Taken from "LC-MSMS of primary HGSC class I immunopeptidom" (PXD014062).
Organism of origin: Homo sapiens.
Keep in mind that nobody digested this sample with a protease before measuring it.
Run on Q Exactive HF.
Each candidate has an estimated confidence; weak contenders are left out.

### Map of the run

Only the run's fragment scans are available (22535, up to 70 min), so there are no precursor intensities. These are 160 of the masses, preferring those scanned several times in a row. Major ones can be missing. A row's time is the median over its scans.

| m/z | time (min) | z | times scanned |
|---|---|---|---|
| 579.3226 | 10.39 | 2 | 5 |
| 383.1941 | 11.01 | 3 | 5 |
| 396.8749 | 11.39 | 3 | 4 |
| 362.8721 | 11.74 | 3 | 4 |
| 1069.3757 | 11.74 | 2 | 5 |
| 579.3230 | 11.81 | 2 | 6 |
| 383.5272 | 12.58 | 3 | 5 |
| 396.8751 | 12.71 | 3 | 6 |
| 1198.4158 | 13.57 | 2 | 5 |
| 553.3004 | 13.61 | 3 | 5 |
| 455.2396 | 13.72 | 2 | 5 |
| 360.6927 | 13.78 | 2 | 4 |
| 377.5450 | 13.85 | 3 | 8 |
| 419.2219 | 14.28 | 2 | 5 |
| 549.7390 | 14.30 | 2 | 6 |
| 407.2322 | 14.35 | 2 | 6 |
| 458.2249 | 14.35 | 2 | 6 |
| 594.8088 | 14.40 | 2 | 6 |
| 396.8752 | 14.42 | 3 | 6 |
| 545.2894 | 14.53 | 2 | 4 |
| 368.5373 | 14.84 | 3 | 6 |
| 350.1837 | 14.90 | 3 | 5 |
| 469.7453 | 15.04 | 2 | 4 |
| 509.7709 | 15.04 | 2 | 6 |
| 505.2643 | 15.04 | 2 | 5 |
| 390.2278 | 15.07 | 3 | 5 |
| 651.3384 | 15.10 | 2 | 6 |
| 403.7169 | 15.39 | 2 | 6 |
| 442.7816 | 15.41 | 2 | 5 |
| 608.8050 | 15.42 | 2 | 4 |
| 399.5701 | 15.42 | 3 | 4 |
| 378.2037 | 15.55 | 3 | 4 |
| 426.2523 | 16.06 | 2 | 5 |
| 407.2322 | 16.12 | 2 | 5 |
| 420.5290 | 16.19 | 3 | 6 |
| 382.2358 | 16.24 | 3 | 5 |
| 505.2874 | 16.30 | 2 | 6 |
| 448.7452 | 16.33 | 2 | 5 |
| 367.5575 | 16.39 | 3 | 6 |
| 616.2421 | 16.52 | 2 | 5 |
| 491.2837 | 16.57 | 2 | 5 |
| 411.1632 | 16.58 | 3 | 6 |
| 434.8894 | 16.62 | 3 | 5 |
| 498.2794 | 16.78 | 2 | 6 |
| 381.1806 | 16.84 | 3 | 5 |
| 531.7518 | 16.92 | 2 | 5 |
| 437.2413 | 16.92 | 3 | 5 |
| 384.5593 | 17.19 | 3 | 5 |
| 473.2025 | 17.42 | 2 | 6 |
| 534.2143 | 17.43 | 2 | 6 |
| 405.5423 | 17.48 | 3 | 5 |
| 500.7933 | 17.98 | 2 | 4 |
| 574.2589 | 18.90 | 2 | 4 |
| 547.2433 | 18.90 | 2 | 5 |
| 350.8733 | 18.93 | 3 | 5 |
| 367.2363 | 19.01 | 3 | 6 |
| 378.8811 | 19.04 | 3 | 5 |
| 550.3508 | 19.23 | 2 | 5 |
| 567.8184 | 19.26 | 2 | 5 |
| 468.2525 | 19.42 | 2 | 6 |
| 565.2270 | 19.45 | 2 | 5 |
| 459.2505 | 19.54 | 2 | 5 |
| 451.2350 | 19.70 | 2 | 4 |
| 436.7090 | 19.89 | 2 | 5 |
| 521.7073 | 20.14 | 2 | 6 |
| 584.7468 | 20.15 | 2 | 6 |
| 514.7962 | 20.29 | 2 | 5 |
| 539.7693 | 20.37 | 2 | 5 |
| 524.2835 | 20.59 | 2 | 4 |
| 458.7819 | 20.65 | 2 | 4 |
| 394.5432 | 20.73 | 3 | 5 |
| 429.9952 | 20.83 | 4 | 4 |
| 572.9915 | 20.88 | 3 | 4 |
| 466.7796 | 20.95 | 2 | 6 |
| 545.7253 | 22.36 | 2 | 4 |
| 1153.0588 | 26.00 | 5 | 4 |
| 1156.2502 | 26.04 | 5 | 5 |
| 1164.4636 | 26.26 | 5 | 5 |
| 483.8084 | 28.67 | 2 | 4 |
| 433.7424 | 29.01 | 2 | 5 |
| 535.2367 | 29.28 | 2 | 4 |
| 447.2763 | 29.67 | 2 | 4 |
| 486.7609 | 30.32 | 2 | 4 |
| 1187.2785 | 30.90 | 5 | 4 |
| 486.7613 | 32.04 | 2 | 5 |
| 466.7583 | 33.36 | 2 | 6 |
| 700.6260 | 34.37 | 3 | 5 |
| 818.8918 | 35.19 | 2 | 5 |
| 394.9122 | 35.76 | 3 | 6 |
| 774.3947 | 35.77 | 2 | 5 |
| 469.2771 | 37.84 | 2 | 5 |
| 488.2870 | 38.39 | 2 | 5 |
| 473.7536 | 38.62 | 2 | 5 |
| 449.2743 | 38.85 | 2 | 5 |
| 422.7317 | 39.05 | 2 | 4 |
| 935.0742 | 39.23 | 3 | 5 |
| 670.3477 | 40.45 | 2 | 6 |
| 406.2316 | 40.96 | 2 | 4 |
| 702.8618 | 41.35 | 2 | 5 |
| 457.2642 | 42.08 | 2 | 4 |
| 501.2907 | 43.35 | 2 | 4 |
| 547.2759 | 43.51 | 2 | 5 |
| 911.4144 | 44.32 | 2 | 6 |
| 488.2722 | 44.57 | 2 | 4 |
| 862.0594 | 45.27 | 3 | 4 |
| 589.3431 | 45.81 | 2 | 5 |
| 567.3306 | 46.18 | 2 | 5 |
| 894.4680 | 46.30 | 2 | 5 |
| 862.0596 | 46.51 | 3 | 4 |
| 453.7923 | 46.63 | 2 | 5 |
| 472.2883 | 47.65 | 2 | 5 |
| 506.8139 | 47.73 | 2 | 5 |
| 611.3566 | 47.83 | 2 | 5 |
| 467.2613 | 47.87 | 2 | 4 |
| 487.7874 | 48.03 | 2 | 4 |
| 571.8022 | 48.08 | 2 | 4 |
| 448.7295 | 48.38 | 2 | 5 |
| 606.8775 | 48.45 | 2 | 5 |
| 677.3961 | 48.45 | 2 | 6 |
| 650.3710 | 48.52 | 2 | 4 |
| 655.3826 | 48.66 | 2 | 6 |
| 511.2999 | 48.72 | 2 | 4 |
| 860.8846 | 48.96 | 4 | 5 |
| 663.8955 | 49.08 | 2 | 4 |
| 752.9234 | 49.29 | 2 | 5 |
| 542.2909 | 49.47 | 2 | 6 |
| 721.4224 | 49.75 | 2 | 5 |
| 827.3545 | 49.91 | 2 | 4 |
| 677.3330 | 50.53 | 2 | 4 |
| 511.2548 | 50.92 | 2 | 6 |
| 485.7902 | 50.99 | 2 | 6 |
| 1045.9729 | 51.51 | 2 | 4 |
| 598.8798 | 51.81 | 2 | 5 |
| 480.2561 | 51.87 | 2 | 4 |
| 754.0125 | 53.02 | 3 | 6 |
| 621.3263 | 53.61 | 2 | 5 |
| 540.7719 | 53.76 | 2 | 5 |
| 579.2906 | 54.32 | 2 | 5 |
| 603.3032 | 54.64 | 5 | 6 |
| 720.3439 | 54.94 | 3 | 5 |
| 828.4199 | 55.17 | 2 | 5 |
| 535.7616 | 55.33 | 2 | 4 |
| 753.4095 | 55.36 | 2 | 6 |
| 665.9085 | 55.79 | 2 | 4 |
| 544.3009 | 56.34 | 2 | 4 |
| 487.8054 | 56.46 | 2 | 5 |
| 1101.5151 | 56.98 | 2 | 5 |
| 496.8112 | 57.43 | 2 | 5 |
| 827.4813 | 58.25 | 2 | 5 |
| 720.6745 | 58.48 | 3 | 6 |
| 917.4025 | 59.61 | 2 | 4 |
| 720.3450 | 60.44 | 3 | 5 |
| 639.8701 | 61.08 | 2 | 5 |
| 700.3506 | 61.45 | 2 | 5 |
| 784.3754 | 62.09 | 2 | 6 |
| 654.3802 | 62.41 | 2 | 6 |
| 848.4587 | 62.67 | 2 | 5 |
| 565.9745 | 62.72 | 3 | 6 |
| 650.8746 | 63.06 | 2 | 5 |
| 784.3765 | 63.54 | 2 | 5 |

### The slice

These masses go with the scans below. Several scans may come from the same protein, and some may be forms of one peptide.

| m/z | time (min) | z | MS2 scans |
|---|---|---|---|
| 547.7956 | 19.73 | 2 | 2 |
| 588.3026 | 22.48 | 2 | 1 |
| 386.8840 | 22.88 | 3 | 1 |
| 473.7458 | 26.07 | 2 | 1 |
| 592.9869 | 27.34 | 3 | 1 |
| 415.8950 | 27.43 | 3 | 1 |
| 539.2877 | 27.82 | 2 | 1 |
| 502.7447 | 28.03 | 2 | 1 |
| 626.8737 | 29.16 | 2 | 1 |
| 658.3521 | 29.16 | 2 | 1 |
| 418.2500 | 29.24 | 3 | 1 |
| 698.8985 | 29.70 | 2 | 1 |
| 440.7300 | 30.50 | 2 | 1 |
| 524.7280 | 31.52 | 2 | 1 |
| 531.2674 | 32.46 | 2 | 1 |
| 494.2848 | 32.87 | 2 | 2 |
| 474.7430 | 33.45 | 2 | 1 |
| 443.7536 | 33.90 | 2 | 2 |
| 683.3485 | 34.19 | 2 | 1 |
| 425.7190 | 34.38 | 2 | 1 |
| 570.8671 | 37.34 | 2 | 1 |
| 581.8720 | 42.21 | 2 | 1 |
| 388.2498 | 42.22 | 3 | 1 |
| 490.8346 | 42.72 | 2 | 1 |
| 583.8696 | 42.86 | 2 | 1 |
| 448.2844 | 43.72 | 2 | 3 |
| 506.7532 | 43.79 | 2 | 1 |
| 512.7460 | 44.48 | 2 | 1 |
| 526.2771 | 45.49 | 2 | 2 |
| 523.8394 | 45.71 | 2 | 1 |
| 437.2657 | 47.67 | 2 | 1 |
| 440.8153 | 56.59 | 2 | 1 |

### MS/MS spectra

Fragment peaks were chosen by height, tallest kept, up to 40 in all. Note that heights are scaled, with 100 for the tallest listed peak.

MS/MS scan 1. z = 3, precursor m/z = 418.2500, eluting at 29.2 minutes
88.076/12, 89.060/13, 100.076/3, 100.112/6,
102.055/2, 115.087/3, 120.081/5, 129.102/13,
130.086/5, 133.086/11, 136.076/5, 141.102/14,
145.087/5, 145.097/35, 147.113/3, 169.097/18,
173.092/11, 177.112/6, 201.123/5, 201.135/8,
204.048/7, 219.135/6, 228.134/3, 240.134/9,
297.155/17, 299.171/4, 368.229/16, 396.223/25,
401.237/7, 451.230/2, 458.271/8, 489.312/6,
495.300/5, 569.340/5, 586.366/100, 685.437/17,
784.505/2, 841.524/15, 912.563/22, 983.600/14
Assignment: TAPAAGVVPSRVK
Probability: 99%
Competing matches: none
Protein: Microtubule-associated protein 4 (MAP4, P27816)
Fragment matches: y1-H2O = 129.10; y1-NH3 = 130.09; int. AP-CO = 141.10; a2 = 145.10; y1 = 147.11; int. AP = 169.10; b2 = 173.09; int. AGV = 228.13; int. APA = 240.13; int. PAAG = 297.16; int. AAGV = 299.17; int. PAAGV = 396.22; b6-H2O = 451.23; y4 = 489.31; y5-NH3 = 569.34; y5 = 586.37; y6 = 685.44; y7 = 784.51; y8 = 841.52; y9 = 912.56; y10 = 983.60

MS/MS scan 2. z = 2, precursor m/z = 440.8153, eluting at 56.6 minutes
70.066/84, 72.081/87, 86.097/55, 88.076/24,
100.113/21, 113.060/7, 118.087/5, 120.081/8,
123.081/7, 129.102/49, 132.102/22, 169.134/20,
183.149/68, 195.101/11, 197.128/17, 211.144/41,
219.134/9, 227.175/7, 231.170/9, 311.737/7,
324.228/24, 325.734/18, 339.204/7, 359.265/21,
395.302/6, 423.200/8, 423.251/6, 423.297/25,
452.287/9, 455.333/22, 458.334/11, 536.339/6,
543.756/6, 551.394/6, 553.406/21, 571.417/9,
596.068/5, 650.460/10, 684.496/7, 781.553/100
Assignment: VPLLVKVI
Probability: 99%
Competing matches: none
Protein: Ran-binding protein 6 (RANBP6, O60518)
Fragment matches: immonium P = 70.07; immonium V = 72.08; immonium L/I = 86.10; y1 = 132.10; a2 = 169.13; int. PL-CO = 183.15; b2 = 197.13; int. PL = 211.14; int. LL = 227.18; y2 = 231.17; int. PLL = 324.23; b6 2+ = 325.73; y3 = 359.27; a4 = 395.30; b4 = 423.30; y4 = 458.33; int. PLLVK = 551.39; y5 = 571.42; b6 = 650.46; y6 = 684.50; y7 = 781.55

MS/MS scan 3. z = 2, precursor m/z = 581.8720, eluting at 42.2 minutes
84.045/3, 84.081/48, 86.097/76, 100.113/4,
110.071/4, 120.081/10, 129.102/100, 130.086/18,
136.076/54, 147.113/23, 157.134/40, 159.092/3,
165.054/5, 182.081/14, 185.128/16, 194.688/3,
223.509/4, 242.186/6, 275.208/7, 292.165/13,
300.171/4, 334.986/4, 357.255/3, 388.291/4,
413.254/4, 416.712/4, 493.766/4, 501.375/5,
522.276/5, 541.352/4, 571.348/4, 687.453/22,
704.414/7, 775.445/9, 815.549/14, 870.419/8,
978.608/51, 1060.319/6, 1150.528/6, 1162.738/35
Assignment: ALYKWLLKK
Probability: 99%
Competing matches: none
Protein: Nuclear receptor coactivator 4 (NCOA4, Q13772)
Fragment matches: immonium K-NH3 = 84.08; immonium L/I = 86.10; y1-H2O = 129.10; y1-NH3 = 130.09; immonium Y = 136.08; y1 = 147.11; a2 = 157.13; immonium W = 159.09; b2 = 185.13; int. LK = 242.19; y2 = 275.21; int. YK = 292.17; int. WL = 300.17; y3 = 388.29; int. WLL = 413.25; y4 = 501.38; int. KWLL = 541.35; y5 = 687.45; b6 = 775.45; y6 = 815.55; y7 = 978.61; p = 1162.74

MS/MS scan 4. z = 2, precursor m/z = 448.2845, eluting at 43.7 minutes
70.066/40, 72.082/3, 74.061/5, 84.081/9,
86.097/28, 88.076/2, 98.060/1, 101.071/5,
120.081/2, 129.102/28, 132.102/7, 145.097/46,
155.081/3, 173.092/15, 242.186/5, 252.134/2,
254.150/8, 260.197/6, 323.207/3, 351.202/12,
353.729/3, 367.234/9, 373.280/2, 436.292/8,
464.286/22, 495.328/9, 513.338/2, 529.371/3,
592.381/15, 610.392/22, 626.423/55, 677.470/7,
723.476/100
Assignment: TAPPGVLKI
Probability: 99%
Competing matches: none
Protein: Ras-interacting protein 1 (RASIP1, Q5U651)
Fragment matches: immonium P = 70.07; immonium V = 72.08; a1 = 74.06; immonium K-NH3 = 84.08; immonium L/I = 86.10; y1 = 132.10; a2 = 145.10; b2-H2O = 155.08; b2 = 173.09; y2-H2O = 242.19; b3-H2O = 252.13; int. PGV = 254.15; y2 = 260.20; int. PPGV = 351.20; y7-NH3 2+ = 353.73; int. PGVL = 367.23; y3 = 373.28; int. PPGVL = 464.29; int. PGVLK = 495.33; y5 = 529.37; int. PPGVLK = 592.38; y6 = 626.42; y7 = 723.48

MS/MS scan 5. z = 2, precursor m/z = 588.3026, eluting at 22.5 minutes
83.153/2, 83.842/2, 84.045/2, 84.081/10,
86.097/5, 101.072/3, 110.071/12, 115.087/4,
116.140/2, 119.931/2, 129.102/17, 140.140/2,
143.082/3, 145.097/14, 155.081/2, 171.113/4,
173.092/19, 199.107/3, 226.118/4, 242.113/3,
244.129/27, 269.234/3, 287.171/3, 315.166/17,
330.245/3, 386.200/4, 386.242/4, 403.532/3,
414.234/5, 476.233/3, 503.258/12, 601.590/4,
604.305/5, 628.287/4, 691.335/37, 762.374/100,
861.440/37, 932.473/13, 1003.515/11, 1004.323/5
Assignment: TAAAVASTGPSSR
Probability: 99%
Competing matches: none
Protein: Microtubule-associated protein 4 (MAP4, P27816)
Fragment matches: int. AA-CO = 115.09; int. AA = 143.08; a2 = 145.10; b2-H2O = 155.08; int. AV = 171.11; b2 = 173.09; b3-H2O = 226.12; int. GPS = 242.11; b3 = 244.13; a4 = 287.17; b4 = 315.17; a5 = 386.24; b5 = 414.23; y5 = 503.26; y6 = 604.31; y7 = 691.34; y8 = 762.37; y9 = 861.44; y10 = 932.47; y11 = 1003.52

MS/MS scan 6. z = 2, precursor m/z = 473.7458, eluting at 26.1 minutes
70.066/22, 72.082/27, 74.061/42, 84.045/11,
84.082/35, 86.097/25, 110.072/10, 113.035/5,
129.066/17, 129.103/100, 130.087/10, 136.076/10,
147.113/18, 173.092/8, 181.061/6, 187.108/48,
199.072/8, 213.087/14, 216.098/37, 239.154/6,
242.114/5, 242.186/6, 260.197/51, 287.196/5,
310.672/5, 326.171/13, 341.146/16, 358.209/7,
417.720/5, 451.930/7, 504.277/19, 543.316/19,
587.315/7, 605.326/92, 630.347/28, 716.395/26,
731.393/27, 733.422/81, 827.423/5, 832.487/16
Assignment: TNTSAPDLK
Probability: 99%
Competing matches: none
Protein: Microtubule-associated protein 4 (MAP4, P27816)
Fragment matches: immonium P = 70.07; a1 = 74.06; immonium K-NH3 = 84.08; immonium L/I = 86.10; y1-H2O = 129.10; y1-NH3 = 130.09; y1 = 147.11; b2-NH3 = 199.07; b2 = 216.10; y2-H2O = 242.19; y2 = 260.20; int. PDL = 326.17; y5 = 543.32; y6 = 630.35; y7 = 731.39; y8-H2O = 827.42

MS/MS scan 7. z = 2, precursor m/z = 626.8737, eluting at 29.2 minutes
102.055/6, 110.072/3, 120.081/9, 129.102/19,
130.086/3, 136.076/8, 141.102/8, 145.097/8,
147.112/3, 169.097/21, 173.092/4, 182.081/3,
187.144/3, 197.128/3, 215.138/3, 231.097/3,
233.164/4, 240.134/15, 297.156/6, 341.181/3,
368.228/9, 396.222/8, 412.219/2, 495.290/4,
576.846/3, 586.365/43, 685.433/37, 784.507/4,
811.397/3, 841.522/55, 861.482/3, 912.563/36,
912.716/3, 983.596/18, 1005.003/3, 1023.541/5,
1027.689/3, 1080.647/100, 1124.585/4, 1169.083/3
Same neutral mass as scan 1, in a different charge state and at about the same time. The peaks in common include that scan's b2, y1, y5, y6, y7, y8, y9 and y10.
Assignment: TAPAAGVVPSRVK
Probability: 99%
Competing matches: none
Protein: Microtubule-associated protein 4 (MAP4, P27816)
Fragment matches: y1-H2O = 129.10; y1-NH3 = 130.09; int. AP-CO = 141.10; a2 = 145.10; y1 = 147.11; int. AP = 169.10; b2 = 173.09; int. VP = 197.13; int. APA = 240.13; int. PAAG = 297.16; b4 = 341.18; int. PAAGV = 396.22; b5 = 412.22; int. PAAGVV = 495.29; y5 = 586.37; y6 = 685.43; y7 = 784.51; y8 = 841.52; y9 = 912.56; y10 = 983.60; y11 = 1080.65

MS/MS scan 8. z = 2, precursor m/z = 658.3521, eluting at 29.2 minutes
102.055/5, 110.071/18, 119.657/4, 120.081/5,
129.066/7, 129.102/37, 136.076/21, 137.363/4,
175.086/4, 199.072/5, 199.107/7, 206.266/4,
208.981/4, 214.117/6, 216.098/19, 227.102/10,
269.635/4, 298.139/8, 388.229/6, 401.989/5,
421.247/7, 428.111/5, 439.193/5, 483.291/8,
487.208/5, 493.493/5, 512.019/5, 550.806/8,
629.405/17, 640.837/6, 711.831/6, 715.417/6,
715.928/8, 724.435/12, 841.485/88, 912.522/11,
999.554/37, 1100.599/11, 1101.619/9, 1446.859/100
Against scan 6, this peptide measures about 369.21 Da heavier. Recurring here: that scan's b2. Shifted by that mass: that scan's y2 to 629.41 (y5 here), y5 to 912.52 (y8 here), y6 to 999.55 (y9 here), y7 to 1100.60 (y10 here).
Assignment: TNTSAPDLKNVR
Probability: 99%
Competing matches: none
Protein: Microtubule-associated protein 4 (MAP4, P27816)
Fragment matches: b2-NH3 = 199.07; b2 = 216.10; y3 = 388.23; y7 2+ = 421.25; y10 2+ = 550.81; y5 = 629.41; y7 = 841.49; y8 = 912.52; y9 = 999.55; y10 = 1100.60

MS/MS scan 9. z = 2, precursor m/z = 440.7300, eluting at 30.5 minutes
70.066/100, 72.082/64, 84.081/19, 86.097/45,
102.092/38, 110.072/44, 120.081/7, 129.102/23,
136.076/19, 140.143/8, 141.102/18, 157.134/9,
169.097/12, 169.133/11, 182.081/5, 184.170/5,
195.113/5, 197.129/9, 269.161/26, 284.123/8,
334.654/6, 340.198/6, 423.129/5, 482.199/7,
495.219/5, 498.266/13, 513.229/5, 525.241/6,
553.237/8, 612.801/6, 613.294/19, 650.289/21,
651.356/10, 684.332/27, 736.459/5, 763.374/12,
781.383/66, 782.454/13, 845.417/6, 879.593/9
Assignment: VPADASAHI
Probability: 99%
Competing matches: none
Protein: Tubulin monoglutamylase TTLL4 (TTLL4, Q14679)
Fragment matches: immonium P = 70.07; immonium V = 72.08; immonium L/I = 86.10; immonium H = 110.07; int. PA-CO = 141.10; int. PA = 169.10; a2 = 169.13; b2 = 197.13; y2 = 269.16; int. PAD = 284.12; y3 = 340.20; y5 = 498.27; int. PADASA = 513.23; y6 = 613.29; y7 = 684.33; y8-H2O = 763.37; y8 = 781.38

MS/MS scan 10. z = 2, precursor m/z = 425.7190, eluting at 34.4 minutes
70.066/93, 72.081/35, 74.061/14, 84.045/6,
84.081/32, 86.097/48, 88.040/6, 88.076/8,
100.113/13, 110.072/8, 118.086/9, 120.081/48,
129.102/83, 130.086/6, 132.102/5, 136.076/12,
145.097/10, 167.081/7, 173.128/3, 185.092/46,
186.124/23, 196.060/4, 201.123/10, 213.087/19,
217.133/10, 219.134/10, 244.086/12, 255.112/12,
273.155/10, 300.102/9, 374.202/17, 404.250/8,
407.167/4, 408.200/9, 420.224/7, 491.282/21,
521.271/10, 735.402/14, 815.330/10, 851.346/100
Assignment: DPFSGKTV
Probability: 99%
Competing matches: none
Protein: Desmoplakin (DSP, P15924)
Fragment matches: immonium P = 70.07; immonium V = 72.08; immonium T = 74.06; immonium K-NH3 = 84.08; a1 = 88.04; y1 = 118.09; immonium F = 120.08; a2 = 185.09; y2-H2O = 201.12; b2 = 213.09; y2 = 219.13; int. SGK = 273.16; int. SGKT = 374.20; y4 = 404.25; int. FSGK = 420.22; y5 = 491.28; y7 = 735.40

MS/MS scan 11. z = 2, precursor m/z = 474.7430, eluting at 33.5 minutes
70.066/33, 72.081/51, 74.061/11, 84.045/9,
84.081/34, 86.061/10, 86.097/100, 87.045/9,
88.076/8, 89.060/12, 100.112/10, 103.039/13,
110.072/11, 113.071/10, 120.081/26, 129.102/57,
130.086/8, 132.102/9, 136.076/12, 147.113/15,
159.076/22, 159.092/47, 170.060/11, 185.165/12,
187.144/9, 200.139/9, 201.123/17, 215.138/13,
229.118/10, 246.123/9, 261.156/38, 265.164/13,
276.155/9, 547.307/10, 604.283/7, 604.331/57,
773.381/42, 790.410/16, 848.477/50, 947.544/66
Assignment: ASWGGTIEK
Probability: 99%
Competing matches: none
Protein: Neurobeachin-like protein 1 (NBEAL1, Q6ZS30)
Fragment matches: immonium T = 74.06; immonium E-H2O = 84.05; immonium K-NH3 = 84.08; immonium L/I = 86.10; y1-H2O = 129.10; y1-NH3 = 130.09; y1 = 147.11; b2 = 159.08; immonium W = 159.09; y2 = 276.16; y5 = 547.31; y6 = 604.33; y7-NH3 = 773.38; y7 = 790.41

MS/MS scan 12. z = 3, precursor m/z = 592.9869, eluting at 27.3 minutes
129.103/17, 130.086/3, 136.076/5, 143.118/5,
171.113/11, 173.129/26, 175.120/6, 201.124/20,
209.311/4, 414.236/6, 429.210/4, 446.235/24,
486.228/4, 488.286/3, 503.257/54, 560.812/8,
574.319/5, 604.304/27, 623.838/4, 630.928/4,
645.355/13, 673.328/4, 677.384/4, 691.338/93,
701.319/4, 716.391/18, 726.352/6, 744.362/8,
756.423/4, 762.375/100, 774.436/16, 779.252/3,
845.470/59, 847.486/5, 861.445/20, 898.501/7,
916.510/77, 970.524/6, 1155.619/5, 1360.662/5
Compared with scan 5, this peptide measures about 601.35 Da heavier. The peaks in common include scan 5's y5, y6, y7, y8 and y9. Moved by the same mass: that scan's b2 to 774.44 (b8 here), b3 to 845.47 (b9 here), b4 to 916.51 (b10 here).
Assignment: TVAKTTTAAAVASTGPSSR
Probability: 99%
Competing matches: none
Protein: Microtubule-associated protein 4 (MAP4, P27816)
Fragment matches: int. VA-CO = 143.12; int. VA = 171.11; a2 = 173.13; y1 = 175.12; b2 = 201.12; b9-H2O 2+ = 414.24; y4-NH3 = 429.21; y4 = 446.24; y5-NH3 = 486.23; y5 = 503.26; y6 = 604.30; y7-H2O = 673.33; y7 = 691.34; y8-H2O = 744.36; b8-H2O = 756.42; y8 = 762.38; b8 = 774.44; b9 = 845.47; y9 = 861.45; b10-H2O = 898.50; b10 = 916.51; y15-NH3 = 1360.66

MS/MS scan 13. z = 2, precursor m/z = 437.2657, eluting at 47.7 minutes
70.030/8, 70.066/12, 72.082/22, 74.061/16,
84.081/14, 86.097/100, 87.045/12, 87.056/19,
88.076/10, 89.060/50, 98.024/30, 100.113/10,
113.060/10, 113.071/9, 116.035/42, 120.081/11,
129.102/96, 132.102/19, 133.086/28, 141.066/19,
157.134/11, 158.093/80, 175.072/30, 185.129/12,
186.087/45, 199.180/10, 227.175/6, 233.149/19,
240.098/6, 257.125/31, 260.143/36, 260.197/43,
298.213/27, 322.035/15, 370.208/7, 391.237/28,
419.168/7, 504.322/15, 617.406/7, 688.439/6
Assignment: NAAIIMKI
Probability: 99%
Competing matches: none
Protein: Glia maturation factor beta (GMFB, P60983)
Fragment matches: immonium K-NH3 = 84.08; immonium L/I = 86.10; a1 = 87.06; y1 = 132.10; int. AI-CO = 157.13; a2 = 158.09; int. AI = 185.13; b2 = 186.09; int. II-CO = 199.18; int. II = 227.18; b3-NH3 = 240.10; b3 = 257.13; int. MK = 260.14; y2 = 260.20; int. AII = 298.21; b4 = 370.21; y3 = 391.24; y4 = 504.32; y5 = 617.41; y6 = 688.44

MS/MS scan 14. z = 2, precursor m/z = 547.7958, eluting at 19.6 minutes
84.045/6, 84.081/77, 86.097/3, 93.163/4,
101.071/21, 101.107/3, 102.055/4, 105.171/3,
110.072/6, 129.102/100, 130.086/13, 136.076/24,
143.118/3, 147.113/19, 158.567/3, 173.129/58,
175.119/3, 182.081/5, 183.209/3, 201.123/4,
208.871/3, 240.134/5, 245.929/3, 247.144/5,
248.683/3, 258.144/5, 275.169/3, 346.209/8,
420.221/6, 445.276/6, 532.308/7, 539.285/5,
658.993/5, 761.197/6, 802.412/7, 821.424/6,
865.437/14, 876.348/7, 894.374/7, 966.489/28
Assignment: KTYQEVAQK
Probability: 99%
Competing matches: none
Protein: Adenosine deaminase 2 (ADA2, Q9NZK5)
Fragment matches: immonium E-H2O = 84.05; immonium K-NH3 = 84.08; immonium Q = 101.07; a1 = 101.11; immonium E = 102.06; y1-H2O = 129.10; y1-NH3 = 130.09; immonium Y = 136.08; y1 = 147.11; y2-NH3 = 258.14; y2 = 275.17; y3 = 346.21; y4 = 445.28; p-NH3 2+ = 539.29; b7-H2O = 802.41; y7 = 865.44; y8 = 966.49

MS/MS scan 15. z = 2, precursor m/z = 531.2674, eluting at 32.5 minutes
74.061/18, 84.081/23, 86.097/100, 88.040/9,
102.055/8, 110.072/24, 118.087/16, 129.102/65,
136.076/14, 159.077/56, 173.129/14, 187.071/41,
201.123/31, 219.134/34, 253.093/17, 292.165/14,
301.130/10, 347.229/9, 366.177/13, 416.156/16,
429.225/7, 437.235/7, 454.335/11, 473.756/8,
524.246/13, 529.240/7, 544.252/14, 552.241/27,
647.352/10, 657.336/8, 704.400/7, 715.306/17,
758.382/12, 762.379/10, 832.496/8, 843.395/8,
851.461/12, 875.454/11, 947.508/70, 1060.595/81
Assignment: DALDHYKTV
Probability: 99%
Competing matches: none
Protein: Inverted formin-2 (INF2, Q27J81)
Fragment matches: immonium T = 74.06; immonium K-NH3 = 84.08; immonium L/I = 86.10; a1 = 88.04; immonium H = 110.07; y1 = 118.09; immonium Y = 136.08; a2 = 159.08; b2 = 187.07; y2-H2O = 201.12; y2 = 219.13; int. DH = 253.09; int. YK = 292.17; int. HY = 301.13; y3 = 347.23; int. LDH = 366.18; int. DHY = 416.16; y7-H2O 2+ = 429.23; y8 2+ = 473.76; a5 = 524.25; int. LDHY = 529.24; int. DHYK = 544.25; b5 = 552.24; y5 = 647.35; b6 = 715.31; y6 = 762.38; b7 = 843.40

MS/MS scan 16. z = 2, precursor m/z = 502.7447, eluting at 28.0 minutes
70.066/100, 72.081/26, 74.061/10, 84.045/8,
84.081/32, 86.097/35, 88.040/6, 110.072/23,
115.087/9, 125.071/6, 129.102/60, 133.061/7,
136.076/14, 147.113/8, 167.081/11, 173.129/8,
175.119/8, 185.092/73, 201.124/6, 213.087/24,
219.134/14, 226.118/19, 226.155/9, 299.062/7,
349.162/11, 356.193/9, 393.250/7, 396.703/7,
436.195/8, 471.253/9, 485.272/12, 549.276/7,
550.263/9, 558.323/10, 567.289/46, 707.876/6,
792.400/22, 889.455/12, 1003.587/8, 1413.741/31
Assignment: DPPQPNHSI
Probability: 99%
Competing matches: none
Protein: Microtubule organization protein AKNA (AKNA, Q7Z591)
Fragment matches: immonium P = 70.07; immonium Q-NH3 = 84.05; immonium L/I = 86.10; a1 = 88.04; immonium H = 110.07; a2 = 185.09; y2-H2O = 201.12; b2 = 213.09; y2 = 219.13; int. PQ = 226.12; int. PNH = 349.16; y3 = 356.19; y7 2+ = 396.70; int. PNHS = 436.20; y5-H2O = 549.28; y5-NH3 = 550.26; y5 = 567.29; y7 = 792.40; y8 = 889.46

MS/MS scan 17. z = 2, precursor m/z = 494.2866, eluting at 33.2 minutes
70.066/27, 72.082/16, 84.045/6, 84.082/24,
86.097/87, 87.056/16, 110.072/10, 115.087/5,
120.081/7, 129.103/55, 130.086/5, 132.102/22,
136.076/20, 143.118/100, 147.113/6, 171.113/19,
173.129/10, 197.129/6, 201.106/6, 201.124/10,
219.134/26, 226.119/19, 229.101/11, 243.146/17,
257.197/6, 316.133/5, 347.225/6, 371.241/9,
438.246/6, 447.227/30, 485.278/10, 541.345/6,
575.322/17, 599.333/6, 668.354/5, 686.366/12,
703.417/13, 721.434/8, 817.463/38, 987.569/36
Assignment: GLNKKPMSL
Probability: 99%
Competing matches: none
Protein: Microtubule-associated protein 4 (MAP4, P27816)
Fragment matches: immonium P = 70.07; immonium K-NH3 = 84.08; immonium L/I = 86.10; immonium N = 87.06; y1 = 132.10; a2 = 143.12; b2 = 171.11; int. PM-CO = 201.11; y2-H2O = 201.12; y2 = 219.13; int. PM = 229.10; int. NK = 243.15; int. KK = 257.20; int. PMS = 316.13; int. NKK = 371.24; y4 = 447.23; p-H2O 2+ = 485.28; b5 = 541.35; y5 = 575.32; y6 = 703.42; y7 = 817.46; p = 987.57

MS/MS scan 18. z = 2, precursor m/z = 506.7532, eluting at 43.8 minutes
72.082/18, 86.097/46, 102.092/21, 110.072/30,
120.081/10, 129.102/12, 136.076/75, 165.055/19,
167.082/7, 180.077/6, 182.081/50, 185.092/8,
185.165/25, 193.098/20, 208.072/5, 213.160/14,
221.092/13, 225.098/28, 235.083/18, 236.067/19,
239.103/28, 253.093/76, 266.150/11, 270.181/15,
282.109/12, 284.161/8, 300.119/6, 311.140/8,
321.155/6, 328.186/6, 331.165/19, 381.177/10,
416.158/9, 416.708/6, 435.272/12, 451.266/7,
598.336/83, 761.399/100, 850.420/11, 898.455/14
Assignment: LVDPSVYGY
Probability: 99%
Competing matches: none
Protein: Far upstream element-binding protein 3 (FUBP3, Q96I24)
Fragment matches: immonium V = 72.08; immonium L/I = 86.10; immonium Y = 136.08; y1 = 182.08; a2 = 185.17; b2 = 213.16; y2-H2O = 221.09; y2 = 239.10; int. PSV-H2O = 266.15; int. DPS-H2O = 282.11; int. PSV = 284.16; int. DPS = 300.12; b3 = 328.19

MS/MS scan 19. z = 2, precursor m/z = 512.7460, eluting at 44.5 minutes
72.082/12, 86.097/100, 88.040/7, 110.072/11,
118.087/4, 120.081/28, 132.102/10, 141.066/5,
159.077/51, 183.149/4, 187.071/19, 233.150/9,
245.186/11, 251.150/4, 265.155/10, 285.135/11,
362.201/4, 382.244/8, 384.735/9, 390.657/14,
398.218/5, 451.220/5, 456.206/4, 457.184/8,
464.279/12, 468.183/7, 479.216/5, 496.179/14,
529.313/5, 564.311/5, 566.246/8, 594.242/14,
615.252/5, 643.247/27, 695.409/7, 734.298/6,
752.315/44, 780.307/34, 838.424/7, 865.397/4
Assignment: DADGHFHLI
Probability: 99%
Competing matches: none
Protein: Phosphoacetylglucosamine mutase (PGM3, O95394)
Fragment matches: immonium L/I = 86.10; a1 = 88.04; immonium H = 110.07; immonium F = 120.08; y1 = 132.10; a2 = 159.08; b2 = 187.07; y2 = 245.19; int. HL = 251.15; int. HF = 285.14; y6 2+ = 362.20; y3 = 382.24; b7 2+ = 390.66; int. FHL = 398.22; int. DGHF = 457.18; a5 = 468.18; int. GHFH = 479.22; b5 = 496.18; y4 = 529.31; a6 = 615.25; b6 = 643.25; a7 = 752.32; b7 = 780.31; y7 = 838.42

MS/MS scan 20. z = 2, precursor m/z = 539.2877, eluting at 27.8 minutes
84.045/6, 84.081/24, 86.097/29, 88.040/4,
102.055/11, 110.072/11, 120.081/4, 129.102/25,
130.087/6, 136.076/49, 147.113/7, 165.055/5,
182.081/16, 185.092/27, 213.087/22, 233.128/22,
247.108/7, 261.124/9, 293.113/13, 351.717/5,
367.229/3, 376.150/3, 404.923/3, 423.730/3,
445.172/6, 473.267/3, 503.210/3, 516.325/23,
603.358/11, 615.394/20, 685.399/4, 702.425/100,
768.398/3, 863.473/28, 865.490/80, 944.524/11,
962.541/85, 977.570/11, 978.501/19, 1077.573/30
Assignment: DPYSVKRNV
Probability: 99%
Competing matches: none
Protein: Terminal uridylyltransferase 7 (TUT7, Q5VYS8)
Fragment matches: immonium K-NH3 = 84.08; a1 = 88.04; immonium Y = 136.08; a2 = 185.09; b2 = 213.09; int. PY-CO = 233.13; int. PY = 261.12; y6 2+ = 351.72; b3 = 376.15; b7 2+ = 423.73; b4-H2O = 445.17; y4 = 516.33; y5 = 615.39; y6-NH3 = 685.40; y6 = 702.43; y7 = 865.49; y8-H2O = 944.52; y8 = 962.54; p = 1077.57

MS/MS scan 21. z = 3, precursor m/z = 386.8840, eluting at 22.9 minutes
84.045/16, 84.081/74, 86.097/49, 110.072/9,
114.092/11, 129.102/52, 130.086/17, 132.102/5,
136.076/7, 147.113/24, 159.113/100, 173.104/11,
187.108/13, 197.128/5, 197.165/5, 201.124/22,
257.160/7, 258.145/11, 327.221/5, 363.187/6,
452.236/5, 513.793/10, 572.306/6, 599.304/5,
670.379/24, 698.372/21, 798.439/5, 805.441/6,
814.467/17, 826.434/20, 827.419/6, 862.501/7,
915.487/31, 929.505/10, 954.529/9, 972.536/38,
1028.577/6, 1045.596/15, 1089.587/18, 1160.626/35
Assignment: unassigned

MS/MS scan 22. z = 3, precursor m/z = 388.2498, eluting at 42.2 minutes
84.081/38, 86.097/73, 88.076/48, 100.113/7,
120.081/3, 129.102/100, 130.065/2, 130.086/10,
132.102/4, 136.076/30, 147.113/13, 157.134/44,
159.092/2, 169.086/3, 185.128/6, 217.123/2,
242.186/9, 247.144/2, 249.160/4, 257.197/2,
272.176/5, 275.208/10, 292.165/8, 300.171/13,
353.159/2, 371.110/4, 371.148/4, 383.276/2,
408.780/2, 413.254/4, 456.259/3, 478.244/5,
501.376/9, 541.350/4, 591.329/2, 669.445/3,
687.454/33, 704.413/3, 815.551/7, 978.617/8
The same neutral mass as scan 3, at another charge and at about the same time. The peaks in common include that scan's b2, y1, y2, y4, y5, y6 and y7.
Assignment: ALYKWLLKK
Probability: 99%
Competing matches: none
Protein: Nuclear receptor coactivator 4 (NCOA4, Q13772)
Fragment matches: immonium K-NH3 = 84.08; immonium L/I = 86.10; y1-H2O = 129.10; y1-NH3 = 130.09; immonium Y = 136.08; y1 = 147.11; a2 = 157.13; immonium W = 159.09; b2 = 185.13; int. LK = 242.19; y2-H2O = 257.20; int. WL-CO = 272.18; y2 = 275.21; int. YK = 292.17; int. WL = 300.17; int. WLL = 413.25; int. YKW = 478.24; y4 = 501.38; int. KWLL = 541.35; int. LYKW = 591.33; y5 = 687.45; y6 = 815.55; y7 = 978.62

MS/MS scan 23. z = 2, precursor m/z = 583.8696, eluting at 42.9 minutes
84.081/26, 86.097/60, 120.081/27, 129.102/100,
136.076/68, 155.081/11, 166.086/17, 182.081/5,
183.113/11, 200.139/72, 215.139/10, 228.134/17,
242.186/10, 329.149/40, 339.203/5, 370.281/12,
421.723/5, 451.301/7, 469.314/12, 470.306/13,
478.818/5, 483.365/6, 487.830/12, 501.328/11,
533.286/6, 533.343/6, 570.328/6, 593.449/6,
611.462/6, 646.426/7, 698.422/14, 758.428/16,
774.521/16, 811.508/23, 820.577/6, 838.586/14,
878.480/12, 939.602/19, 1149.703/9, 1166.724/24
Assignment: NLKLKKIYF
Probability: 99%
Competing matches: none
Protein: NADPH oxidase 2 (CYBB, P04839)
Fragment matches: immonium K-NH3 = 84.08; immonium L/I = 86.10; immonium F = 120.08; immonium Y = 136.08; y1 = 166.09; a2 = 200.14; b2 = 228.13; int. LK = 242.19; y2 = 329.15; b3-NH3 = 339.20; int. KLK = 370.28; b4-H2O = 451.30; b4 = 469.31; y7 2+ = 470.31; int. LKLK = 483.37; b8 2+ = 501.33; int. KKIY = 533.34; y4 = 570.33; y5 = 698.42; y6 = 811.51; b7-H2O = 820.58; b7 = 838.59; y7 = 939.60; p = 1166.72

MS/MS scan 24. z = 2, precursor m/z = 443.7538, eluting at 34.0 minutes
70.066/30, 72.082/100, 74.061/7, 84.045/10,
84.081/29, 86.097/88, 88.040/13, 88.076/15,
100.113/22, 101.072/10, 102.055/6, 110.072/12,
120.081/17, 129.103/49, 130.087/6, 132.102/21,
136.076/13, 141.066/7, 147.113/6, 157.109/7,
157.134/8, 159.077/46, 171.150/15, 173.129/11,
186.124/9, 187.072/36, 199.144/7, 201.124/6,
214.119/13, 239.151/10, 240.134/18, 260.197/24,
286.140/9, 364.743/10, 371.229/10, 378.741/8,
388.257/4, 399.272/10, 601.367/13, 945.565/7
Assignment: DAVNVQKI
Probability: 99%
Competing matches: none
Protein: DNA-directed RNA polymerase II subunit RPB2 (POLR2B, P30876)
Fragment matches: immonium V = 72.08; immonium Q-NH3 = 84.05; immonium K-NH3 = 84.08; immonium L/I = 86.10; a1 = 88.04; immonium Q = 101.07; y1 = 132.10; a2 = 159.08; int. VN-CO = 186.12; b2 = 187.07; int. VN = 214.12; y2 = 260.20; b3 = 286.14; y3-NH3 = 371.23; y3 = 388.26; y5 = 601.37

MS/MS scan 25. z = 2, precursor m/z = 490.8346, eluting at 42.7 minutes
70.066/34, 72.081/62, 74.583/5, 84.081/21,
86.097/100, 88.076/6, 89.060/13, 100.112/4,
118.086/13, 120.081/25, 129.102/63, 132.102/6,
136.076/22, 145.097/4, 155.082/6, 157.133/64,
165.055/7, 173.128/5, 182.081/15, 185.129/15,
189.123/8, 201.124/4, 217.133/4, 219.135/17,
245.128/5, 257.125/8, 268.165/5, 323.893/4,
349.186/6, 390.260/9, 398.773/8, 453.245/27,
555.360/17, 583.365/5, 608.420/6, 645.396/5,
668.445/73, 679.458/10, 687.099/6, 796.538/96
Assignment: AIKLRPIAV
Probability: 99%
Competing matches: none
Protein: RNA-splicing ligase RtcB homolog (RTCB, Q9Y3I0)
Fragment matches: immonium P = 70.07; immonium V = 72.08; immonium K-NH3 = 84.08; immonium L/I = 86.10; y1 = 118.09; a2 = 157.13; b2 = 185.13; y2 = 189.12; y7-NH3 2+ = 390.26; y7 2+ = 398.77; y5 = 555.36; y6 = 668.45; b6 = 679.46; y7 = 796.54

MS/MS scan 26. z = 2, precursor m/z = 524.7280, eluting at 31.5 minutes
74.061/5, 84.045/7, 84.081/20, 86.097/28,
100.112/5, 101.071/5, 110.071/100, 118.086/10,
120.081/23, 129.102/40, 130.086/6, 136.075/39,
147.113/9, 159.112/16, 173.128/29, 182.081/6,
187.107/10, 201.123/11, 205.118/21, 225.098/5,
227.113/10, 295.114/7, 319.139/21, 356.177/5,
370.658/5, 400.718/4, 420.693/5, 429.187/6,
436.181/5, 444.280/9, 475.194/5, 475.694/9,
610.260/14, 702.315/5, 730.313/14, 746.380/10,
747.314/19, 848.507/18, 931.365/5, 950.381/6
Assignment: VSDHSGFHY
Probability: 99%
Competing matches: none
Protein: Protein prenyltransferase alpha subunit repeat-containing protein 1 (PTAR1, Q7Z6K3)
Fragment matches: immonium H = 110.07; immonium F = 120.08; immonium Y = 136.08; a2 = 159.11; y1 = 182.08; b2 = 187.11; int. HS = 225.10; y2 = 319.14; int. HSGF = 429.19; y8 2+ = 475.19; y5 = 610.26; a7 = 702.32; b7 = 730.31; y6 = 747.31; y8-H2O = 931.37

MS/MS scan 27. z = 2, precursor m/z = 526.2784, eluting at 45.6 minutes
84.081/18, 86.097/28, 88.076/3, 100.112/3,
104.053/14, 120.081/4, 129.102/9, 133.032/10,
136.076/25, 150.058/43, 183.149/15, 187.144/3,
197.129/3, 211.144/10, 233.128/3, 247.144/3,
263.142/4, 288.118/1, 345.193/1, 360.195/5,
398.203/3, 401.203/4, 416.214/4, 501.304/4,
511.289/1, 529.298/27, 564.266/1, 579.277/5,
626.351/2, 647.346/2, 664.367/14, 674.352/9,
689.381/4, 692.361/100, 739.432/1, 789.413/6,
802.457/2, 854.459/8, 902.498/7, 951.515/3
Assignment: KSAEIYPIM
Probability: 99%
Competing matches: none
Protein: Caspase-1 (CASP1, P29466)
Fragment matches: immonium K-NH3 = 84.08; immonium L/I = 86.10; immonium M = 104.05; immonium Y = 136.08; y1 = 150.06; int. PI-CO = 183.15; int. PI = 211.14; y2 = 263.14; int. SAE = 288.12; y3 = 360.20; b4-H2O = 398.20; int. SAEI = 401.20; b4 = 416.21; a5 = 501.30; b5-H2O = 511.29; b5 = 529.30; a6 = 664.37; b6-H2O = 674.35; b6 = 692.36; b7 = 789.41; b8 = 902.50

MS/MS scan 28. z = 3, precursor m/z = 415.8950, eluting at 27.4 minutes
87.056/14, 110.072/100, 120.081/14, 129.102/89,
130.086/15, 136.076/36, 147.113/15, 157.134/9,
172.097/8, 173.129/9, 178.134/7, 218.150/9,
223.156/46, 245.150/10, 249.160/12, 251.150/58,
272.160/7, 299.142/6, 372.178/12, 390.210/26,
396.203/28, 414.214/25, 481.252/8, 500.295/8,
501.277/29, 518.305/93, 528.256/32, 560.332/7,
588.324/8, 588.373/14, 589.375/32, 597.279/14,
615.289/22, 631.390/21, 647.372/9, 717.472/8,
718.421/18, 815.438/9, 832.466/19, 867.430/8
Assignment: HLYNSLTRNK
Probability: 99%
Competing matches: none
Protein: Cysteine--tRNA ligase, cytoplasmic (CARS1, P49589)
Fragment matches: immonium N = 87.06; immonium H = 110.07; y1-H2O = 129.10; y1-NH3 = 130.09; immonium Y = 136.08; y1 = 147.11; a2 = 223.16; b2 = 251.15; b5-H2O 2+ = 299.14; b3-H2O = 396.20; b3 = 414.21; y4-H2O = 500.30; y4-NH3 = 501.28; y4 = 518.31; b4 = 528.26; b5-H2O = 597.28; b5 = 615.29; y5 = 631.39; y6 = 718.42; y7-NH3 = 815.44; y7 = 832.47

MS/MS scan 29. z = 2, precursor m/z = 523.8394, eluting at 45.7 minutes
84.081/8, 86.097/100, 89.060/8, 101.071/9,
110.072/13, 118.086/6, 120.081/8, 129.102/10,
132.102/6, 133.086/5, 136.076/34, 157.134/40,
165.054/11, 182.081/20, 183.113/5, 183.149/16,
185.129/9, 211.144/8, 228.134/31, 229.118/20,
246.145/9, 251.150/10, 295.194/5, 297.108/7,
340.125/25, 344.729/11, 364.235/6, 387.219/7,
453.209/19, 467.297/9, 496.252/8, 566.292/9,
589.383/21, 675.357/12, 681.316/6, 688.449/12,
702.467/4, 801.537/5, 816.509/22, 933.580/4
Assignment: LPKLHIVQV
Probability: 95%
Competing matches: none
Protein: Chloride intracellular channel protein 1 (CLIC1, O00299)
Fragment matches: immonium K-NH3 = 84.08; immonium L/I = 86.10; immonium Q = 101.07; immonium H = 110.07; y1 = 118.09; a2 = 183.15; b2 = 211.14; y2-H2O = 228.13; y2-NH3 = 229.12; y2 = 246.15; b5 2+ = 295.19; int. LHI = 364.24; y8 2+ = 467.30; b5 = 589.38; int. PKLHIV = 688.45; b6 = 702.47; b7 = 801.54; y8 = 933.58

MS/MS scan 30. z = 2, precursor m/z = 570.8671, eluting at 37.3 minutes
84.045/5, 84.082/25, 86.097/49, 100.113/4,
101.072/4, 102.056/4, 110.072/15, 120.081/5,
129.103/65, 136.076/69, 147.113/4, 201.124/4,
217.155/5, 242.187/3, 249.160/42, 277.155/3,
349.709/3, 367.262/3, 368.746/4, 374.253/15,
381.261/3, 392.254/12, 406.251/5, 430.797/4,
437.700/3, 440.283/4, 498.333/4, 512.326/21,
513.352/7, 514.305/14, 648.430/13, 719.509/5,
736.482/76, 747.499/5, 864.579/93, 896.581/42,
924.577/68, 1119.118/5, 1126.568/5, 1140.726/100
Assignment: YLKHRLIVV
Probability: 99%
Competing matches: none
Protein: Signal transducer and activator of transcription 2 (STAT2, P52630)
Fragment matches: immonium K-NH3 = 84.08; immonium L/I = 86.10; immonium H = 110.07; immonium Y = 136.08; y2 = 217.16; int. LK = 242.19; a2 = 249.16; b2 = 277.16; b5 2+ = 349.71; y6 2+ = 368.75; b6 2+ = 406.25; b8 2+ = 512.33; y6 = 736.48; y7 = 864.58; a7 = 896.58; b7 = 924.58; p = 1140.73

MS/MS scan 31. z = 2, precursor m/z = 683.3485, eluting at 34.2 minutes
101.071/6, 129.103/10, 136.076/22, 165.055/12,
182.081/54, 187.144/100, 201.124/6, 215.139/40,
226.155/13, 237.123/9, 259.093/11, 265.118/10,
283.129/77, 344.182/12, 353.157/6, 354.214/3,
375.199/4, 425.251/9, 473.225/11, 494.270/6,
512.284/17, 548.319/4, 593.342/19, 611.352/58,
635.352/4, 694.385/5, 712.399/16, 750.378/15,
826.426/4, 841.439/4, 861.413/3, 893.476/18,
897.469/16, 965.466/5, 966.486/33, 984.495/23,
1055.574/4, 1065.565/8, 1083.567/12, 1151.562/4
Assignment: TLEEPKQASVTY
Probability: 99%
Competing matches: none
Protein: Syndecan-3 (SDC3, O75056)
Fragment matches: immonium Q = 101.07; immonium Y = 136.08; y1 = 182.08; a2 = 187.14; int. VT = 201.12; b2 = 215.14; int. PK = 226.16; int. EE = 259.09; y2-H2O = 265.12; y2 = 283.13; b3 = 344.18; int. PKQ = 354.21; int. PKQA = 425.25; b4 = 473.23; int. PKQAS = 512.28; int. PKQASV = 611.35; b7 = 826.43; y8 = 893.48; b8 = 897.47; b9-H2O = 966.49; b9 = 984.50; a10 = 1055.57; b10-H2O = 1065.57; b10 = 1083.57; y10 = 1151.56

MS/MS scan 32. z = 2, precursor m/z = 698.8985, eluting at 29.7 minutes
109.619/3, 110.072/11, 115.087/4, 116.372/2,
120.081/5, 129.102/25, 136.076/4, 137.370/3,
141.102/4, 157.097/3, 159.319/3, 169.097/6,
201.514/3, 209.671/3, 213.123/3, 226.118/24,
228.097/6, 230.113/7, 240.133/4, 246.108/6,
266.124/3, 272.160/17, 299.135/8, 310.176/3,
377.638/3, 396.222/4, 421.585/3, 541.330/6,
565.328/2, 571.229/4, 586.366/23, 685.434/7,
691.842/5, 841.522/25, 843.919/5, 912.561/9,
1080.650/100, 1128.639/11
Against scan 7, the neutral mass is about 144.05 Da heavier. The peaks in common include scan 7's y5, y6, y8, y9 and y11.
Assignment: SGTAPAAGVVPSRVK
Probability: 90%
Competing matches: none
Protein: Microtubule-associated protein 4 (MAP4, P27816)
Fragment matches: y1-H2O = 129.10; int. AP-CO = 141.10; int. GV = 157.10; int. AP = 169.10; b3-H2O = 228.10; int. GTA = 230.11; int. APA = 240.13; b3 = 246.11; b4-H2O = 299.14; int. PAAGV = 396.22; y5 = 586.37; y6 = 685.43; y8 = 841.52; y9 = 912.56; y11 = 1080.65

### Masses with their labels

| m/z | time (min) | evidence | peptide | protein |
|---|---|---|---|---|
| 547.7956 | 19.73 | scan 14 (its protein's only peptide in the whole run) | KTYQEVAQK | ADA2 (rests on one peptide) |
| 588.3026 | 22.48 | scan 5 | TAAAVASTGPSSR | MAP4 |
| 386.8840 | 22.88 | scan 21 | unknown | - |
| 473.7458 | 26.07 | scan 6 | TNTSAPDLK | MAP4 |
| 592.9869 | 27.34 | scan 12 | TVAKTTTAAAVASTGPSSR | MAP4 |
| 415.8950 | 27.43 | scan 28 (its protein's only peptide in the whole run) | HLYNSLTRNK | CARS1 (rests on one peptide) |
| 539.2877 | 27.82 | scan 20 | DPYSVKRNV | TUT7 |
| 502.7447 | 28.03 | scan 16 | DPPQPNHSI | AKNA |
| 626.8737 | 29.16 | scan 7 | TAPAAGVVPSRVK | MAP4 |
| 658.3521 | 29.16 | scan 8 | TNTSAPDLKNVR | MAP4 |
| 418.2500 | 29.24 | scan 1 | TAPAAGVVPSRVK | MAP4 |
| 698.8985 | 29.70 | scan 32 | SGTAPAAGVVPSRVK | MAP4 |
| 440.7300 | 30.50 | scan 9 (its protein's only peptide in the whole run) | VPADASAHI | TTLL4 (rests on one peptide) |
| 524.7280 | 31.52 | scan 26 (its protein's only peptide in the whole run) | VSDHSGFHY | PTAR1 (rests on one peptide) |
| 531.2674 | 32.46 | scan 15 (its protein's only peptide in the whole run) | DALDHYKTV | INF2 (rests on one peptide) |
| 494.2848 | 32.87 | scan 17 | GLNKKPMSL | MAP4 |
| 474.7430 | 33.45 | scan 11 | ASWGGTIEK | NBEAL1 |
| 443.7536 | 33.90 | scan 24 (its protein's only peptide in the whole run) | DAVNVQKI | POLR2B (rests on one peptide) |
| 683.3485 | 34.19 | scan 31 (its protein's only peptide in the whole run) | TLEEPKQASVTY | SDC3 (rests on one peptide) |
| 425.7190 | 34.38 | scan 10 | DPFSGKTV | DSP |
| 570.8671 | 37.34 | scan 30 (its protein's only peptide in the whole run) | YLKHRLIVV | STAT2 (rests on one peptide) |
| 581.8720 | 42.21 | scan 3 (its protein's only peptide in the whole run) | ALYKWLLKK | NCOA4 (rests on one peptide) |
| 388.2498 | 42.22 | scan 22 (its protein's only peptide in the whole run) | ALYKWLLKK | NCOA4 (rests on one peptide) |
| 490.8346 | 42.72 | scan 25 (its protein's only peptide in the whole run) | AIKLRPIAV | RTCB (rests on one peptide) |
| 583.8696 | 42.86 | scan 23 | NLKLKKIYF | CYBB |
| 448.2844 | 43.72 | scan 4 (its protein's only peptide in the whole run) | TAPPGVLKI | RASIP1 (rests on one peptide) |
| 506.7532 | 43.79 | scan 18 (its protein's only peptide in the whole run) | LVDPSVYGY | FUBP3 (rests on one peptide) |
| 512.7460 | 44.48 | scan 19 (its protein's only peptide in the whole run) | DADGHFHLI | PGM3 (rests on one peptide) |
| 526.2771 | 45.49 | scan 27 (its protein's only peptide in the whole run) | KSAEIYPIM | CASP1 (rests on one peptide) |
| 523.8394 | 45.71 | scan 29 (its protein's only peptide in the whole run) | LPKLHIVQV | CLIC1 (rests on one peptide) |
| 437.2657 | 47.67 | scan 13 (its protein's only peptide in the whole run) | NAAIIMKI | GMFB (rests on one peptide) |
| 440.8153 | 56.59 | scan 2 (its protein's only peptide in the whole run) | VPLLVKVI | RANBP6 (rests on one peptide) |

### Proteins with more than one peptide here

- Scans 1, 5, 6, 7, 8, 12, 17 and 32: 7 peptides of Microtubule-associated protein 4 (MAP4, P27816). These scans cover residues 735-743, 806-824, 876-890 and 925-936 of its 1152 residues.